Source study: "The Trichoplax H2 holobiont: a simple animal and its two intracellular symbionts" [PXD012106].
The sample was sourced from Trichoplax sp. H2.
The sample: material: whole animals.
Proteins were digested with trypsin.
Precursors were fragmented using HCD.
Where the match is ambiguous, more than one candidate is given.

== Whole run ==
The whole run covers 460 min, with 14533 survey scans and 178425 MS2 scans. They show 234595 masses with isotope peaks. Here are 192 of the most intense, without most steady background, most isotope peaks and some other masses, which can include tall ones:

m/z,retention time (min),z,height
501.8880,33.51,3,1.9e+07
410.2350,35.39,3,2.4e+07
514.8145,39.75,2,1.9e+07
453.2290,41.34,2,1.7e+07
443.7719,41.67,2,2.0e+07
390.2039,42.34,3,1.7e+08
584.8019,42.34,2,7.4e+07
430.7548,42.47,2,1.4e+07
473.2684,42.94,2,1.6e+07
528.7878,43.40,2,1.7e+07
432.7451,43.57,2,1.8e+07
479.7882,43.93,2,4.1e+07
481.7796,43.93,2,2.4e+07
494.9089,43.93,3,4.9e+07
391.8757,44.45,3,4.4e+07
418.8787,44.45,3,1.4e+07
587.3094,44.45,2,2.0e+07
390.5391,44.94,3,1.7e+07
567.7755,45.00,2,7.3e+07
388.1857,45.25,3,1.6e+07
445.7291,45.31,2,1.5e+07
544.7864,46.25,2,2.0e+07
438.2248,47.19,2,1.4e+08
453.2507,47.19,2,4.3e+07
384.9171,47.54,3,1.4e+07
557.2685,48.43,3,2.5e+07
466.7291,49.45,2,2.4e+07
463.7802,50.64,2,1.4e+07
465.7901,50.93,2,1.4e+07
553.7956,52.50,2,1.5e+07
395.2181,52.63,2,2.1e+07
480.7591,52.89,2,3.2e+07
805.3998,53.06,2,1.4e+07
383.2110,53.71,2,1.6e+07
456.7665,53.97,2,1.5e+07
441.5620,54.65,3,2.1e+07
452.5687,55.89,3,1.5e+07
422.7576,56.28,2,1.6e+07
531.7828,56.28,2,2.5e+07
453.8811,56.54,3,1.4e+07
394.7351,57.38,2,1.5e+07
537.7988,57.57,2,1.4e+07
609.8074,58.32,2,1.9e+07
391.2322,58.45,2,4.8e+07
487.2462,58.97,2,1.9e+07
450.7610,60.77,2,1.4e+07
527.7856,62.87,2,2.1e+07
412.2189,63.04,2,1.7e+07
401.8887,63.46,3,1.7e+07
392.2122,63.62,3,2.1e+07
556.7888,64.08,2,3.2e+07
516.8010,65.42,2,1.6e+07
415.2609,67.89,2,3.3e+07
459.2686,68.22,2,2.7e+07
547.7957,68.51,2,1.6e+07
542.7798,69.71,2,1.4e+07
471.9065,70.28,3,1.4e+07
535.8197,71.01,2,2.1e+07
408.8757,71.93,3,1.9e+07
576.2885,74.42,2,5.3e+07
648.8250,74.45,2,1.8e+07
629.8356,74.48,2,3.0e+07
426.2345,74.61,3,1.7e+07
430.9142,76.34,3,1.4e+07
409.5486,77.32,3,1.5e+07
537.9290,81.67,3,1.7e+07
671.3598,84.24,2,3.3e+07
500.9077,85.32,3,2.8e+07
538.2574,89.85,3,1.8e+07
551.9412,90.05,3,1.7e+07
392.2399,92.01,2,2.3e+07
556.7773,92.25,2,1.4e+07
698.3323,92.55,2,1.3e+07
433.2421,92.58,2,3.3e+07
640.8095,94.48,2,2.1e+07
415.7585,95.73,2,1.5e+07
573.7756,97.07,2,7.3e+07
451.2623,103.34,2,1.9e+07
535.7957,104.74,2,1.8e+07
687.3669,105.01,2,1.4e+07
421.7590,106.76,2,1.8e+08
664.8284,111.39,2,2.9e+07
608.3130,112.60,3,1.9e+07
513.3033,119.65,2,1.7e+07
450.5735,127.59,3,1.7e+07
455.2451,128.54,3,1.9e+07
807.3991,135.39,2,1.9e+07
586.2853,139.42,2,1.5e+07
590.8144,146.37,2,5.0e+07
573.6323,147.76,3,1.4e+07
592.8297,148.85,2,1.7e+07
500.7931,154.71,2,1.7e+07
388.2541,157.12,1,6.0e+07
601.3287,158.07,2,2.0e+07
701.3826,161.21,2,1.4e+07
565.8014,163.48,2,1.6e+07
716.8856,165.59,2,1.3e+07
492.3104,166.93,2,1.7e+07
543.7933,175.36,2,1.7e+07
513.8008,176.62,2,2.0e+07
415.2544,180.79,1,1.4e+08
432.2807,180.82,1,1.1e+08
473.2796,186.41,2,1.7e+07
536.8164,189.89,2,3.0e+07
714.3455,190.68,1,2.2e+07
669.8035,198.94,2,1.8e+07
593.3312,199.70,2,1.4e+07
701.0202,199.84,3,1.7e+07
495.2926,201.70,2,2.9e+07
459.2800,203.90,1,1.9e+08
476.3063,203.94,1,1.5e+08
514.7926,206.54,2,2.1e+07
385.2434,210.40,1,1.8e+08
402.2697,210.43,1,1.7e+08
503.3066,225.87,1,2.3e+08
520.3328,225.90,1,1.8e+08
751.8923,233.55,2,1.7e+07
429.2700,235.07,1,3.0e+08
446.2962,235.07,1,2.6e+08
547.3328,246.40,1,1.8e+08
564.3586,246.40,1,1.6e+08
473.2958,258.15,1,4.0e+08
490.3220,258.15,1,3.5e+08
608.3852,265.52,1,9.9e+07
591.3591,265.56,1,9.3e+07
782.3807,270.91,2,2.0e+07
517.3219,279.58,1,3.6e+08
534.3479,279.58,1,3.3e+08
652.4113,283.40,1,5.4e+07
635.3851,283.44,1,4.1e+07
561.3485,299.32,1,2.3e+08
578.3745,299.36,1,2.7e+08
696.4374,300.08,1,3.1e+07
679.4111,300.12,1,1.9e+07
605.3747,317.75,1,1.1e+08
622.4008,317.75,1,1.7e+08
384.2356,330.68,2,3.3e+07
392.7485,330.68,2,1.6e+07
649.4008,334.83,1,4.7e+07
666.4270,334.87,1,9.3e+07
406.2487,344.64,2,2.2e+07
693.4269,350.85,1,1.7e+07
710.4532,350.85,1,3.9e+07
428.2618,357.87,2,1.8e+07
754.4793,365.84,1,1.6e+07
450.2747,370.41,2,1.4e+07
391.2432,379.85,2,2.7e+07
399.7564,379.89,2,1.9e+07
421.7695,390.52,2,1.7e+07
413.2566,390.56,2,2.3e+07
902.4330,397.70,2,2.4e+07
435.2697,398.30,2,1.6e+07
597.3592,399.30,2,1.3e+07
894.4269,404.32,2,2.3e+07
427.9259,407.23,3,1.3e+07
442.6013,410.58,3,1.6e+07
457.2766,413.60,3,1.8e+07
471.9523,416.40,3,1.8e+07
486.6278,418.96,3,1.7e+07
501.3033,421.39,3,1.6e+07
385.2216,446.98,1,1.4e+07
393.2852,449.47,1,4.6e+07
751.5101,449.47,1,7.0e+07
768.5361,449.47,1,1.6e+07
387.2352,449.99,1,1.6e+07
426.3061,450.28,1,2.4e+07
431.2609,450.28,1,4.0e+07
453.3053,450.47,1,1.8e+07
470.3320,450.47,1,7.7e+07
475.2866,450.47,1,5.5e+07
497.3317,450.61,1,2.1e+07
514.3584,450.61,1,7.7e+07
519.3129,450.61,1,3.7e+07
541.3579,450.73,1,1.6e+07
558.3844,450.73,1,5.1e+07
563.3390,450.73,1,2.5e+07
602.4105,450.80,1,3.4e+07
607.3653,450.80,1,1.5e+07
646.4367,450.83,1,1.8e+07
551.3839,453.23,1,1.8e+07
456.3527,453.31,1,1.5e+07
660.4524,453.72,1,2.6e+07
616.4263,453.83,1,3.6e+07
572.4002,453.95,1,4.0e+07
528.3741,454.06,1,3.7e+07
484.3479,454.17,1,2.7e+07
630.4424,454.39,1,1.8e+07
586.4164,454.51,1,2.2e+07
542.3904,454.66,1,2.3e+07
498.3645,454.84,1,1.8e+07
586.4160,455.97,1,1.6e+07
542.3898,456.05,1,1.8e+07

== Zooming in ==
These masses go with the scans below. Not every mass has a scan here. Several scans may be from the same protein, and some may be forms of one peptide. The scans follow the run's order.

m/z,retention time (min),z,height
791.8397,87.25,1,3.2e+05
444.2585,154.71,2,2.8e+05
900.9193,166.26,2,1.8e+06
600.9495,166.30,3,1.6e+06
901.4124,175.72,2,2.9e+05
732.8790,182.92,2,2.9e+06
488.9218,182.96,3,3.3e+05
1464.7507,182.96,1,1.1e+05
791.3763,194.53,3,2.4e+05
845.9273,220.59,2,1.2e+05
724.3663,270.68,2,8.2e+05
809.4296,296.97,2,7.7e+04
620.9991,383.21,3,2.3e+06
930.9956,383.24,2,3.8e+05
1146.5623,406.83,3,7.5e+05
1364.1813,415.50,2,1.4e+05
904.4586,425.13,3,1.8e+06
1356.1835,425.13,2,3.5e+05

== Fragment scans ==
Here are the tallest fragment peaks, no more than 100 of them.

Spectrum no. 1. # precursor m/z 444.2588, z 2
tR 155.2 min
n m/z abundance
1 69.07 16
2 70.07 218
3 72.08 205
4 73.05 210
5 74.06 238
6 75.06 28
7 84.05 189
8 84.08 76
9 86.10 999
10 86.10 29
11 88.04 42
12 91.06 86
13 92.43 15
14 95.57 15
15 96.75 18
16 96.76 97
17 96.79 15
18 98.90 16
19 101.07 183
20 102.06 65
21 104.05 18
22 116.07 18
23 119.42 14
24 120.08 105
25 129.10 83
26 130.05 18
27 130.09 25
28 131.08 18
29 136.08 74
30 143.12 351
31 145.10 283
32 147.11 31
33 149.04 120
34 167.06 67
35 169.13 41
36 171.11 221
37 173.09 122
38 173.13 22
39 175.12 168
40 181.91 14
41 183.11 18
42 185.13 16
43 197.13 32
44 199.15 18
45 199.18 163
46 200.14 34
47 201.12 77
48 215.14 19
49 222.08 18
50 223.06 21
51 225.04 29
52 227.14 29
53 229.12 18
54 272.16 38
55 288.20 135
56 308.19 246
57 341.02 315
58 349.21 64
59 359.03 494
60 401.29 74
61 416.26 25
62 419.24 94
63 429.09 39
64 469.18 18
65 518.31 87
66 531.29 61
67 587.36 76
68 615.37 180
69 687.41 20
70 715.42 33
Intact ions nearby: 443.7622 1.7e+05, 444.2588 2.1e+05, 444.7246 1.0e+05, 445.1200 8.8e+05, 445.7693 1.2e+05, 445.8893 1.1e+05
Ranking:
1. TAQWLLR (0.98)
Protein: Adenosine kinase (TRIADDRAFT_50549, B3S1W1, Trichoplax adhaerens)
Assigned peaks:
  74.06 a1
  84.05 Q-NH3 immonium
  86.10 L/I immonium
  101.07 Q immonium
  145.10 a2
  173.09 b2
  175.12 y1
  288.20 y2
  401.29 y3
  587.36 y4
  715.42 y5

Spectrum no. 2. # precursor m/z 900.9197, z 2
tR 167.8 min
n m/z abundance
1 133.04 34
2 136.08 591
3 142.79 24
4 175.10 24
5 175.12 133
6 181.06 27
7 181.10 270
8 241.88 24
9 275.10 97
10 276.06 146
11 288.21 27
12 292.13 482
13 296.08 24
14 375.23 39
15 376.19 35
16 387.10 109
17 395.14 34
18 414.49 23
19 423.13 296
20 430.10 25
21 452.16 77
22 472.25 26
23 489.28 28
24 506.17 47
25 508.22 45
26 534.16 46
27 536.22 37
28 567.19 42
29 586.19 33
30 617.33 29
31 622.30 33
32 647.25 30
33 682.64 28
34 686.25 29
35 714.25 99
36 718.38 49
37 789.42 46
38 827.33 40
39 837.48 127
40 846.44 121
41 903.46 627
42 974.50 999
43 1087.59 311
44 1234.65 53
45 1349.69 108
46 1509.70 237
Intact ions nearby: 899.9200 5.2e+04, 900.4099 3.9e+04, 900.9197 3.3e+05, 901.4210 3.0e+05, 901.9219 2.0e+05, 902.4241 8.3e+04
Ranking:
1. YQC[+57.0215]DFIAGGATQNSIR (0.99)
Protein: Adenosine kinase (TRIADDRAFT_50549, B3S1W1, Trichoplax adhaerens)
Assigned peaks:
  133.04 C(cam) immonium
  136.08 Y immonium
  175.12 y1
  275.10 b2-NH3
  276.06 C[+57.0215]D internal
  288.21 y2
  292.13 b2
  375.23 y3
  376.19 DFI internal
  423.13 C[+57.0215]DF internal
  452.16 b3
  472.25 y4-NH3
  489.28 y4
  536.22 C[+57.0215]DFI internal
  567.19 b4
  617.33 y5
  686.25 a5
  714.25 b5
  718.38 y6
  789.42 y7
  827.33 b6
  846.44 y8
  903.46 y9
  974.50 y10
  1087.59 y11
  1234.65 y12
  1349.69 y13
  1509.70 y14

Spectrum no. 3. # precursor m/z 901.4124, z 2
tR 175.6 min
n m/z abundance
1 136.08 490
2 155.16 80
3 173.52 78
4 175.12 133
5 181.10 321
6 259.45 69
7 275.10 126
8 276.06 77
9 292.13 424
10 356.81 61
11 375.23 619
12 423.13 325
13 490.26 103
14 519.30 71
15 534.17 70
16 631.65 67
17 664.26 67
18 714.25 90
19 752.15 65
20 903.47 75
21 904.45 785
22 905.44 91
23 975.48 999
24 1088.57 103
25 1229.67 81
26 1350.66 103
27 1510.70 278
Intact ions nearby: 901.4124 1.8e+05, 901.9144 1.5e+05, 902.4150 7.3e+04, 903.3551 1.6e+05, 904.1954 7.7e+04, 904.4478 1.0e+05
Against scan 2, this peptide measures about 0.99 Da heavier. The peaks in common include scan 2's b2, b5, y1 and y3. Shifted by that mass: that scan's y4 to 490.26, y9 to 904.45, y10 to 975.48, y11 to 1088.57, y13 to 1350.66.
Ranking:
1. YQC[+57.0215]DFIAGGATQN[+0.9840]SIR (0.99)
Protein: Adenosine kinase (TRIADDRAFT_50549, B3S1W1, Trichoplax adhaerens)
Assigned peaks:
  136.08 Y immonium
  175.12 y1
  275.10 b2-NH3
  276.06 C[+57.0215]D internal
  292.13 b2
  375.23 y3
  423.13 C[+57.0215]DF internal
  490.26 y4
  714.25 b5
  904.45 y9
  975.48 y10
  1088.57 y11
  1350.66 y13
  1510.70 y14

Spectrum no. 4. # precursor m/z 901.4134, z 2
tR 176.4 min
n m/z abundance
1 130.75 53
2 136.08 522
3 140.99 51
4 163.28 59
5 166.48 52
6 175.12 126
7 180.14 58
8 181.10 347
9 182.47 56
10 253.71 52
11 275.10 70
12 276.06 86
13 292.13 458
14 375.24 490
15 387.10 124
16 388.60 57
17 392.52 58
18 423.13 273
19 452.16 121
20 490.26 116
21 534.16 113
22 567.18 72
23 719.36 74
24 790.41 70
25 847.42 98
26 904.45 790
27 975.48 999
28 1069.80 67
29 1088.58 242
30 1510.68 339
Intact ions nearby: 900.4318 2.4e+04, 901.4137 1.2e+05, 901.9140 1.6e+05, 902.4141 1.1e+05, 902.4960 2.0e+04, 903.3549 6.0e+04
Same precursor as scan 3. Recurring here: scan 3's b2, y1, y3, y4, y9, y10, y11 and y14.
Ranking:
1. YQC[+57.0215]DFIAGGATQN[+0.9840]SIR (0.98)
Protein: Adenosine kinase (TRIADDRAFT_50549, B3S1W1, Trichoplax adhaerens)
Assigned peaks:
  136.08 Y immonium
  175.12 y1
  275.10 b2-NH3
  276.06 C[+57.0215]D internal
  292.13 b2
  375.24 y3
  423.13 C[+57.0215]DF internal
  452.16 b3
  490.26 y4
  567.18 b4
  719.36 y6
  790.41 y7
  847.42 y8
  904.45 y9
  975.48 y10
  1088.58 y11
  1510.68 y14

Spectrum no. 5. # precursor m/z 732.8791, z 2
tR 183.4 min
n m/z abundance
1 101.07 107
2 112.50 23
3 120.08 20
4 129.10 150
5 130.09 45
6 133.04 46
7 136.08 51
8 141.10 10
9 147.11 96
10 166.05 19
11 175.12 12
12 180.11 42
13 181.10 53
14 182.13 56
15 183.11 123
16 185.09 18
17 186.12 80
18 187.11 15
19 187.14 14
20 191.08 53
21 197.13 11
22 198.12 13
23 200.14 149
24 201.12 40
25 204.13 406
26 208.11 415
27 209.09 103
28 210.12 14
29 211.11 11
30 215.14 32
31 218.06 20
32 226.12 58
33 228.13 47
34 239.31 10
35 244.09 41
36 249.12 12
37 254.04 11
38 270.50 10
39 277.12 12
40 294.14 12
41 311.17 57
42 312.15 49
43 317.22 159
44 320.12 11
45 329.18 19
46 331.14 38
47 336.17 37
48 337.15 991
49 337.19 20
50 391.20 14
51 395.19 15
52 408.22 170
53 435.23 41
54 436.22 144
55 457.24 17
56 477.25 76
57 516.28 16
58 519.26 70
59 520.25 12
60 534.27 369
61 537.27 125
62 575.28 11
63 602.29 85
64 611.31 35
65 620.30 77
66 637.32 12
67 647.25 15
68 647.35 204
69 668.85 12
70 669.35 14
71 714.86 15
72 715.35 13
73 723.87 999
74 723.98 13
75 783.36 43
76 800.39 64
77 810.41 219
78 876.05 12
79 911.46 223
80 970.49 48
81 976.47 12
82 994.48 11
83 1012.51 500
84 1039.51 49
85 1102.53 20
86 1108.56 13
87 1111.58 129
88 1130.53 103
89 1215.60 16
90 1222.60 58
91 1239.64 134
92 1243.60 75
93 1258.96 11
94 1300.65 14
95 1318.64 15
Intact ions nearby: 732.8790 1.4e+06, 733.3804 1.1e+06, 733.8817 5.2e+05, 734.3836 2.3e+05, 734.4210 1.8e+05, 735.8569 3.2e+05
Ranking:
1. QPQVTTYIGC[+57.0215]IGK (0.99)
Protein: Adenosine kinase (TRIADDRAFT_50549, B3S1W1, Trichoplax adhaerens)
Assigned peaks:
  101.07 a1
  129.10 y1-H2O
  130.09 y1-NH3
  133.04 C(cam) immonium
  136.08 Y immonium
  147.11 y1
  183.11 VT-H2O internal
  186.12 y2-H2O
  187.11 y2-NH3
  198.12 a2
  200.14 QV-CO internal
  201.12 VT internal
  204.13 y2
  208.11 b2-H2O
  209.09 b2-NH3
  218.06 GC[+57.0215] internal
  226.12 b2
  228.13 QV internal
  311.17 QVT-H2O internal
  317.22 y3
  329.18 QVT internal
  331.14 IGC[+57.0215] internal
  336.17 b3-H2O
  337.15 b3-NH3
  435.23 b4-H2O
  436.22 b4-NH3
  477.25 y4
  534.27 y5
  537.27 b5-NH3
  611.31 y11-H2O^2
  637.32 b6-H2O
  647.35 y6
  668.85 y12^2
  723.87 parent-H2O^2
  800.39 b7-H2O
  810.41 y7
  911.46 y8
  970.49 b9-H2O
  1012.51 y9
  1111.58 y10
  1130.53 b10-H2O
  1222.60 y11-NH3
  1239.64 y11
  1243.60 b11-H2O
  1318.64 b12

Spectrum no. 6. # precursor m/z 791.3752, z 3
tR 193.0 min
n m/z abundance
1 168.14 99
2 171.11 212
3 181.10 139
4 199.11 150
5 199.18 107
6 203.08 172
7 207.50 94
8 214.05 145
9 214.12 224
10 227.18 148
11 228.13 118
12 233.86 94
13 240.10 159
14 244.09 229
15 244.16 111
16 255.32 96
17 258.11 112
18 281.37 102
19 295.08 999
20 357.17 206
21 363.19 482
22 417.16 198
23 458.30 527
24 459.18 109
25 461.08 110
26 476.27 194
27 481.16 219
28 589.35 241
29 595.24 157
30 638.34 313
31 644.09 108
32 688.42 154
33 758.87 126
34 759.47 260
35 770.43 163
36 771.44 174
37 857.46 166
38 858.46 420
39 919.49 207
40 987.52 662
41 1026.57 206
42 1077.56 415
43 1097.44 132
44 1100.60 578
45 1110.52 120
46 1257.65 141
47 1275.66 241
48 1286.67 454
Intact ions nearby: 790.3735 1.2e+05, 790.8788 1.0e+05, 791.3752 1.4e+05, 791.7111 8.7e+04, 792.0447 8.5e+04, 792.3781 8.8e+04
Ranking:
1. VNYM[+15.9949]QTSEQPTGTC[+57.0215]AVLLTDK (0.90)
Protein: Adenosine kinase (TRIADDRAFT_50549, B3S1W1, Trichoplax adhaerens)
Assigned peaks:
  214.12 b2
  357.17 PTGT internal
  363.19 y3
  476.27 y4
  589.35 y5
  638.34 y12^2
  688.42 y6
  759.47 y7
  919.49 y8
  1077.56 y10
  1097.44 b9
  1257.65 y12-H2O
  1275.66 y12

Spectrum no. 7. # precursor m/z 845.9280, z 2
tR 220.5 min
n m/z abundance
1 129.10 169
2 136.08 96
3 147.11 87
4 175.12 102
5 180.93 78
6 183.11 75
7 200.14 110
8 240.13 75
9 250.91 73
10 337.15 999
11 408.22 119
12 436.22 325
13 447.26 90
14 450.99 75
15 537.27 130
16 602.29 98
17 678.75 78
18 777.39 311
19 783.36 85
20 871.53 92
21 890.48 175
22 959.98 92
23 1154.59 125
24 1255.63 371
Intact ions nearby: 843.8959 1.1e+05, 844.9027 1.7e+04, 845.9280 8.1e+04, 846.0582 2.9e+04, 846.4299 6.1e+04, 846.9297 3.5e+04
Ranking:
1. [-17.0265]-QPQVTTYIGC[+57.0215]IGKDK (0.99)
Protein: Adenosine kinase (TRIADDRAFT_50549, B3S1W1, Trichoplax adhaerens)
Assigned peaks:
  129.10 y1-H2O
  136.08 Y immonium
  147.11 y1
  337.15 b3
  408.22 a4
  436.22 b4
  447.26 y4
  537.27 b5
  777.39 y7
  783.36 b7-H2O
  890.48 y8
  1154.59 y10
  1255.63 y11

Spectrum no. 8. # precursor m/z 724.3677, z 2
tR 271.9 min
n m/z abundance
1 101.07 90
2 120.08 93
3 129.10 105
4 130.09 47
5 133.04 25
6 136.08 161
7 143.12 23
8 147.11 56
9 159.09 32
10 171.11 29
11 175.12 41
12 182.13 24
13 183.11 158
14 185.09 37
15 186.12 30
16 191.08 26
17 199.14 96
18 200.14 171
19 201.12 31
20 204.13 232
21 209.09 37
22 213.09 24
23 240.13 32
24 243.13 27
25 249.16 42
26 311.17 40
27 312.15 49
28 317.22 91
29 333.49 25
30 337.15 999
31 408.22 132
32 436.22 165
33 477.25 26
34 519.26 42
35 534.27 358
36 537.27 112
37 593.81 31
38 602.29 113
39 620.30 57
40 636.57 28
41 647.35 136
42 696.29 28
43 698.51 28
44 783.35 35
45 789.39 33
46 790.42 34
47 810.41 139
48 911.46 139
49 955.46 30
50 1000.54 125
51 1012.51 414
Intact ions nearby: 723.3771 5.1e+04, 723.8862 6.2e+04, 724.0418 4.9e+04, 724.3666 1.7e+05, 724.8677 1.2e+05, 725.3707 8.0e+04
Relative to scan 5, the neutral mass is about 17.02 Da lighter. Shared peaks include that scan's y2, y3, y4, y5, y6, y7, y8 and y9. Shifted by that mass: scan 5's b2 to 209.09.
Ranking:
1. [-17.0265]-QPQVTTYIGC[+57.0215]IGK (0.99)
Protein: Adenosine kinase (TRIADDRAFT_50549, B3S1W1, Trichoplax adhaerens)
Assigned peaks:
  101.07 Q immonium
  129.10 y1-H2O
  130.09 y1-NH3
  133.04 C(cam) immonium
  136.08 Y immonium
  143.12 IG-CO internal
  147.11 y1
  171.11 IG internal
  183.11 VT-H2O internal
  186.12 y2-H2O
  191.08 b2-H2O
  201.12 VT internal
  204.13 y2
  209.09 b2
  317.22 y3
  337.15 b3
  408.22 a4
  436.22 b4
  477.25 y4
  519.26 b5-H2O
  534.27 y5
  537.27 b5
  620.30 b6-H2O
  647.35 y6
  810.41 y7
  911.46 y8
  1012.51 y9

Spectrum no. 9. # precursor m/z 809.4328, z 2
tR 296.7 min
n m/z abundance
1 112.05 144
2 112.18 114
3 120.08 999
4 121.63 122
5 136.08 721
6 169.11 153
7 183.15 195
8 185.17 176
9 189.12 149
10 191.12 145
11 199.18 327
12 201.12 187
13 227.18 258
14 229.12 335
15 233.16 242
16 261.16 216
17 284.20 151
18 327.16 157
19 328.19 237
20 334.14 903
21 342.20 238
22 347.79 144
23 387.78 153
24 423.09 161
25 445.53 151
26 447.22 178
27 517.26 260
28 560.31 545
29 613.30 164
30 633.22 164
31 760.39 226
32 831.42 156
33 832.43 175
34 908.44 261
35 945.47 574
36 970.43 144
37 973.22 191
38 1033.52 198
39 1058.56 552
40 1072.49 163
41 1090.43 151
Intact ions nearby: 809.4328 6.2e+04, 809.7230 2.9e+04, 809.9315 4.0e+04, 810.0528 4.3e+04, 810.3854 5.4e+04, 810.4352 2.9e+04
Ranking:
1. FADLLINAATNEGLR (0.90)
Protein: Adenosine kinase (TRIADDRAFT_50549, B3S1W1, Trichoplax adhaerens)
Assigned peaks:
  120.08 F immonium
  191.12 a2
  334.14 b3
  342.20 DLL internal
  447.22 b4
  560.31 b5
  760.39 y7
  831.42 y8
  945.47 y9
  1058.56 y10

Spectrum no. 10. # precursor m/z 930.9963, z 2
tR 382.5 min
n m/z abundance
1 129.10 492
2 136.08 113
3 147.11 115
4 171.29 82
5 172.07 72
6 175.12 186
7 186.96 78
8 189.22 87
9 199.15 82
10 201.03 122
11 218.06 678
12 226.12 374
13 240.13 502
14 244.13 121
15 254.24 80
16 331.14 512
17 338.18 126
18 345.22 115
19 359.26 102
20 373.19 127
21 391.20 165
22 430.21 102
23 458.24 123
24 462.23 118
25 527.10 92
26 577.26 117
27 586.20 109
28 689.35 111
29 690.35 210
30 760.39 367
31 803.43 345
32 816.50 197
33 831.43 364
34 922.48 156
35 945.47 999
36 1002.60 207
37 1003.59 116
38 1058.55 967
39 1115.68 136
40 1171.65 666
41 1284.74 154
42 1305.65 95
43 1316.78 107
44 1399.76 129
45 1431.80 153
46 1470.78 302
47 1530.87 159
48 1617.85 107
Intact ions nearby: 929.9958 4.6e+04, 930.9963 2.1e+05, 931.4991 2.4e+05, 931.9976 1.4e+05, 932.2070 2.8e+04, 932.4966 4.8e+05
Relative to scan 9, the neutral mass is about 243.13 Da heavier. Recurring here: scan 9's y7, y8, y9 and y10. Shifted by that mass: that scan's b3 to 577.26 (b5 here), b4 to 690.35 (b6 here), b5 to 803.43 (b7 here).
Ranking:
1. DKFADLLINAATNEGLR (0.99)
Protein: Adenosine kinase (TRIADDRAFT_50549, B3S1W1, Trichoplax adhaerens)
Assigned peaks:
  175.12 y1
  226.12 b2-H2O
  244.13 b2
  345.22 y3
  373.19 b3-H2O
  391.20 b3
  462.23 b4
  577.26 b5
  689.35 y6
  690.35 b6
  760.39 y7
  803.43 b7
  831.43 y8
  922.48 parent-NH3^2
  945.47 y9
  1058.55 y10
  1171.65 y11
  1284.74 y12
  1399.76 y13
  1470.78 y14
  1617.85 y15

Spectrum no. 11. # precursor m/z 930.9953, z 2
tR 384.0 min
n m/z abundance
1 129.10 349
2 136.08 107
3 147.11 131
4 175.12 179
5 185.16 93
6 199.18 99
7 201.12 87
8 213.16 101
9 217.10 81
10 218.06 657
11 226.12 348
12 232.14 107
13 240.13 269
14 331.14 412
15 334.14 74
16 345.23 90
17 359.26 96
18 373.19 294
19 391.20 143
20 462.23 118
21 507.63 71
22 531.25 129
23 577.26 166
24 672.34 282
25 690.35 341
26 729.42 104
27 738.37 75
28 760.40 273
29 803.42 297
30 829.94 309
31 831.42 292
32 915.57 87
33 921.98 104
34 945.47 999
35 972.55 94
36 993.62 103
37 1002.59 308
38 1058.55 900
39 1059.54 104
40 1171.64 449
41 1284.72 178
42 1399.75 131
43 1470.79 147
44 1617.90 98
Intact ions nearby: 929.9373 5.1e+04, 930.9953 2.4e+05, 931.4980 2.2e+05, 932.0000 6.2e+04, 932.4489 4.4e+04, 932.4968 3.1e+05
Same precursor as scan 10, but 2 min later. Shared peaks include that scan's y7, y8, y9, y10, y11, y12, y13 and y14.
Ranking:
1. DKFADLLINAATNEGLR (0.99)
Protein: Adenosine kinase (TRIADDRAFT_50549, B3S1W1, Trichoplax adhaerens)
Assigned peaks:
  175.12 y1
  226.12 b2-H2O
  334.14 FAD internal
  345.23 y3
  373.19 b3-H2O
  391.20 b3
  462.23 b4
  577.26 b5
  672.34 b6-H2O
  690.35 b6
  760.40 y7
  803.42 b7
  831.42 y8
  921.98 parent-H2O^2
  945.47 y9
  1058.55 y10
  1171.64 y11
  1284.72 y12
  1399.75 y13
  1470.79 y14

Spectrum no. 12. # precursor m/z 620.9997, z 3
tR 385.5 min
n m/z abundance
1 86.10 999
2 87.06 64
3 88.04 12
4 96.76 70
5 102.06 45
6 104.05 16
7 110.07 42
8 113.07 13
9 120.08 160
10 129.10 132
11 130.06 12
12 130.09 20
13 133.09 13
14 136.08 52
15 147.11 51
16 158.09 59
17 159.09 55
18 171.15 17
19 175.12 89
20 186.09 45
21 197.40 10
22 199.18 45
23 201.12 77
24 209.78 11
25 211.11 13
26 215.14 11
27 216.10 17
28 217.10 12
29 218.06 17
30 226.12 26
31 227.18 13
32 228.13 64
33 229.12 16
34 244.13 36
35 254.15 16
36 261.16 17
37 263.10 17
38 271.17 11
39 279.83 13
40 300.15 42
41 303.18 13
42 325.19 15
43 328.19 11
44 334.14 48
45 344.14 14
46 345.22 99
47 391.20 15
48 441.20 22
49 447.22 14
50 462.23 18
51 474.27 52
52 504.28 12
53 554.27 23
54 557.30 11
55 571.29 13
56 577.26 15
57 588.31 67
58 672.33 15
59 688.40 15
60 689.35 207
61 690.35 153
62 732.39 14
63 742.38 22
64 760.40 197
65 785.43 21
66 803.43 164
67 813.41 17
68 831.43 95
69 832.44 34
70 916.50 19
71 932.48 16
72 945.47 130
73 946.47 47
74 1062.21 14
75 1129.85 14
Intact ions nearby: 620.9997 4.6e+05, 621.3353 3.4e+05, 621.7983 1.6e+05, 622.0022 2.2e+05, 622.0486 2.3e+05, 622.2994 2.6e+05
The same neutral mass as scan 10, in a different charge state, but 3 min later. Recurring here: scan 10's b6, b7, y1, y3, y6, y7, y8 and y9.
Ranking:
1. DKFADLLINAATNEGLR (0.99)
Protein: Adenosine kinase (TRIADDRAFT_50549, B3S1W1, Trichoplax adhaerens)
Assigned peaks:
  86.10 L/I immonium
  87.06 N immonium
  88.04 a1
  102.06 E immonium
  120.08 F immonium
  158.09 y1-NH3
  175.12 y1
  186.09 NA internal
  199.18 LL-CO internal
  201.12 DL-CO internal
  216.10 TN internal
  226.12 b2-H2O
  227.18 LL internal
  228.13 IN internal
  229.12 DL internal
  244.13 b2
  300.15 ADL internal
  328.19 y3-NH3
  334.14 FAD internal
  345.22 y3
  391.20 b3
  462.23 b4
  474.27 y4
  571.29 y5-NH3
  577.26 b5
  588.31 y5
  672.33 b6-H2O
  689.35 y6
  690.35 b6
  742.38 y7-H2O
  760.40 y7
  785.43 b7-H2O
  803.43 b7
  813.41 y8-H2O
  831.43 y8
  916.50 b8
  945.47 y9

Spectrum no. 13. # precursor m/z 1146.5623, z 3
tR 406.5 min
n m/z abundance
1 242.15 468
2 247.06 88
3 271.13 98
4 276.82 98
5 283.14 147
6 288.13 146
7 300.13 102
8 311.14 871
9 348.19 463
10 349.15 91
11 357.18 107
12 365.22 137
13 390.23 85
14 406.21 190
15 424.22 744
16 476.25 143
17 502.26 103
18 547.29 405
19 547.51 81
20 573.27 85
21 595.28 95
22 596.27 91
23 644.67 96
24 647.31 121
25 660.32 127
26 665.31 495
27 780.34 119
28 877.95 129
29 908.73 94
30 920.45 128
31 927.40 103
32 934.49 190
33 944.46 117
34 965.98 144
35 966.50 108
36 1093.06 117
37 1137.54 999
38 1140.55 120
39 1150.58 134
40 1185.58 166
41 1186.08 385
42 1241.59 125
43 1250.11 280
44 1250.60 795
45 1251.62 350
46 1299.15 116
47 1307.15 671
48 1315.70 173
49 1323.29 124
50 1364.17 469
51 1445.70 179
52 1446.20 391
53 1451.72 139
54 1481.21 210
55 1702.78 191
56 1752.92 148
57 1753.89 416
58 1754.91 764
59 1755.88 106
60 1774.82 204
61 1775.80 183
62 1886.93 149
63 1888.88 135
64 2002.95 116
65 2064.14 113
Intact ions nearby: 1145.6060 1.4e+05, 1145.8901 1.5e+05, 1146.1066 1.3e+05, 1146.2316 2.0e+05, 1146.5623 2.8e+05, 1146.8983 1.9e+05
Ranking:
1. SFLQAYNLEAN[+0.9840]NAILAGEEHLPLFDQMMQK as its M+1 isotope (0.45)
2. SFLQAYNLEANN[+0.9840]AILAGEEHLPLFDQMMQK as its M+1 isotope (0.30)
3. SFLQAYN[+0.9840]LEANNAILAGEEHLPLFDQMMQK as its M+1 isotope (0.10)
Protein: Adenosine kinase (TRIADDRAFT_50549, B3S1W1, Trichoplax adhaerens)
Assigned peaks for the leading candidate:
  242.15 LQ internal
  348.19 b3
  349.15 AYN internal
  357.18 NLE internal
  406.21 y3
  476.25 b4
  547.29 b5
  665.31 y5
  780.34 y6
  920.45 b8-NH3
  927.40 y7
  1093.06 y19^2
  1137.54 b10
  1140.55 parent-NH3^3
  1150.58 b21^2
  1186.08 y21^2
  1241.59 y22-H2O^2
  1250.60 y22^2
  1307.15 y23^2
  1364.17 y24^2
  1445.70 y25^2
  1446.20 y25^2+i
  1481.21 y26^2
  1702.78 y14
  1886.93 y16

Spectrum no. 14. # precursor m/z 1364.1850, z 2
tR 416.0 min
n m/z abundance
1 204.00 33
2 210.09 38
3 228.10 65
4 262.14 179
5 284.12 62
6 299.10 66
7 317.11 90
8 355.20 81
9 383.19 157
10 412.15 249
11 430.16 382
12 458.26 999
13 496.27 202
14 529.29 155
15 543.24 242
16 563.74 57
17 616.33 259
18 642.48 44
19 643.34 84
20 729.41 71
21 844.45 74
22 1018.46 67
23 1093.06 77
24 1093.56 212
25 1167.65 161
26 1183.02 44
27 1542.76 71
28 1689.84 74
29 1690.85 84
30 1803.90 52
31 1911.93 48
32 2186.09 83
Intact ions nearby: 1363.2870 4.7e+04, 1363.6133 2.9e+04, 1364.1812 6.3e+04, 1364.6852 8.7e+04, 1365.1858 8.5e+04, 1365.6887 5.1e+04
Ranking:
1. [+42.0106]-ANSDIPEGVLFGM[+15.9949]GNPLLDISAPVDK (0.90)
Protein: Adenosine kinase (TRIADDRAFT_50549, B3S1W1, Trichoplax adhaerens)
Assigned peaks:
  210.09 b2-H2O
  228.10 b2
  262.14 y2
  284.12 PEG internal
  299.10 NSD-H2O internal
  317.11 NSD internal
  355.20 SAPV internal
  383.19 PEGV internal
  412.15 b4-H2O
  430.16 b4
  458.26 y4
  496.27 PEGVL internal
  529.29 y5
  543.24 b5
  616.33 y6
  729.41 y7
  844.45 y8
  1093.06 y21^2
  1167.65 y11
  1542.76 y15
  1689.84 y16
  1690.85 y16+i

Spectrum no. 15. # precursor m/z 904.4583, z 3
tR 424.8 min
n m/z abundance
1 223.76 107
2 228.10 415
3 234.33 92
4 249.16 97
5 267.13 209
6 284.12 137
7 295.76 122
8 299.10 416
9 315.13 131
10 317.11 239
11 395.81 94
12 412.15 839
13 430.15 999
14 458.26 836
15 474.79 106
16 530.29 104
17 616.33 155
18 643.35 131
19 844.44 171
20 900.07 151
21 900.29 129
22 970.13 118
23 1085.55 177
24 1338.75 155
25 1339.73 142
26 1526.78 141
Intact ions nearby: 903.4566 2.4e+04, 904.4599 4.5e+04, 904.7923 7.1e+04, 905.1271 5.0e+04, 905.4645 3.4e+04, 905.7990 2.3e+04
Against scan 14, the neutral mass is about 16.00 Da lighter. The peaks in common include scan 14's b2, b4, y4, y6 and y8. Moved by the same mass: scan 14's y15 to 1526.78.
Ranking:
1. [+42.0106]-ANSDIPEGVLFGMGNPLLDISAPVDK (0.90)
Protein: Adenosine kinase (TRIADDRAFT_50549, B3S1W1, Trichoplax adhaerens)
Assigned peaks:
  228.10 b2
  284.12 PEG internal
  299.10 NSD-H2O internal
  315.13 b3
  317.11 NSD internal
  412.15 b4-H2O
  430.15 b4
  458.26 y4
  616.33 y6
  844.44 y8
  1338.75 y13
  1526.78 y15

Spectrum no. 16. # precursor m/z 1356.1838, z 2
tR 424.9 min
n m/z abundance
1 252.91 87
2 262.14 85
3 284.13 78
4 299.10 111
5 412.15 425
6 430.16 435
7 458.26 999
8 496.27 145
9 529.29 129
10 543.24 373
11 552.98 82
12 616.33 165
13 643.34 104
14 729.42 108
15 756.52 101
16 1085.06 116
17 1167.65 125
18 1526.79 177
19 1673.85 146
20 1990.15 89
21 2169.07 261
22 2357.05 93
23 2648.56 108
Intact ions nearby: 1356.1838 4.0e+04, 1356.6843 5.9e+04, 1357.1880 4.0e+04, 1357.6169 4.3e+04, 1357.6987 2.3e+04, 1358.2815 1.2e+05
The same neutral mass as scan 15, in a different charge state and at about the same time. Recurring here: that scan's b4, y4, y6 and y15.
Ranking:
1. [+42.0106]-ANSDIPEGVLFGMGNPLLDISAPVDK (0.90)
Protein: Adenosine kinase (TRIADDRAFT_50549, B3S1W1, Trichoplax adhaerens)
Assigned peaks:
  262.14 y2
  284.13 PEG internal
  412.15 b4-H2O
  430.16 b4
  458.26 y4
  496.27 PEGVL internal
  529.29 y5
  543.24 b5
  616.33 y6
  643.34 PEGVLF internal
  729.42 y7
  1085.06 y21^2
  1167.65 y11
  1526.79 y15
  1673.85 y16

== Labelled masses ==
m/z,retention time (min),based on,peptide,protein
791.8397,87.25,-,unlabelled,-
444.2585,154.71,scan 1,TAQWLLR,Adenosine kinase (B3S1W1)
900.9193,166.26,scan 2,YQC[+57.0215]DFIAGGATQNSIR,Adenosine kinase (B3S1W1)
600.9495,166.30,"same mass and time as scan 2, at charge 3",YQC[+57.0215]DFIAGGATQNSIR,Adenosine kinase (B3S1W1)
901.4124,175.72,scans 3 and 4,YQC[+57.0215]DFIAGGATQN[+0.9840]SIR,Adenosine kinase (B3S1W1)
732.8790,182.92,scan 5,QPQVTTYIGC[+57.0215]IGK,Adenosine kinase (B3S1W1)
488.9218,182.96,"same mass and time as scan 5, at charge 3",QPQVTTYIGC[+57.0215]IGK,Adenosine kinase (B3S1W1)
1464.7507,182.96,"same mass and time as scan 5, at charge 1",QPQVTTYIGC[+57.0215]IGK,Adenosine kinase (B3S1W1)
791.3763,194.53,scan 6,VNYM[+15.9949]QTSEQPTGTC[+57.0215]AVLLTDK,Adenosine kinase (B3S1W1)
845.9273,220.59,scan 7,[-17.0265]-QPQVTTYIGC[+57.0215]IGKDK,Adenosine kinase (B3S1W1)
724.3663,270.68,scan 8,[-17.0265]-QPQVTTYIGC[+57.0215]IGK,Adenosine kinase (B3S1W1)
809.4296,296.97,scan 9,FADLLINAATNEGLR,Adenosine kinase (B3S1W1)
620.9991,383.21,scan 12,DKFADLLINAATNEGLR,Adenosine kinase (B3S1W1)
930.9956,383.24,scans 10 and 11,DKFADLLINAATNEGLR,Adenosine kinase (B3S1W1)
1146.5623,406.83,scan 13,SFLQAYNLEAN[+0.9840]NAILAGEEHLPLFDQMMQK as its M+1 isotope (uncertain),Adenosine kinase (B3S1W1)
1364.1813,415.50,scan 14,[+42.0106]-ANSDIPEGVLFGM[+15.9949]GNPLLDISAPVDK,Adenosine kinase (B3S1W1)
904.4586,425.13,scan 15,[+42.0106]-ANSDIPEGVLFGMGNPLLDISAPVDK,Adenosine kinase (B3S1W1)
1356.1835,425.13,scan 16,[+42.0106]-ANSDIPEGVLFGMGNPLLDISAPVDK,Adenosine kinase (B3S1W1)

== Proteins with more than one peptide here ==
- Scans 1, 2, 3, 4, 5, 6, 7, 8, 9, 10, 11, 12, 13, 14, 15 and 16: 9 peptides of Adenosine kinase (TRIADDRAFT_50549, B3S1W1, Trichoplax adhaerens). These scans cover residues 2-131 of its 345 residues.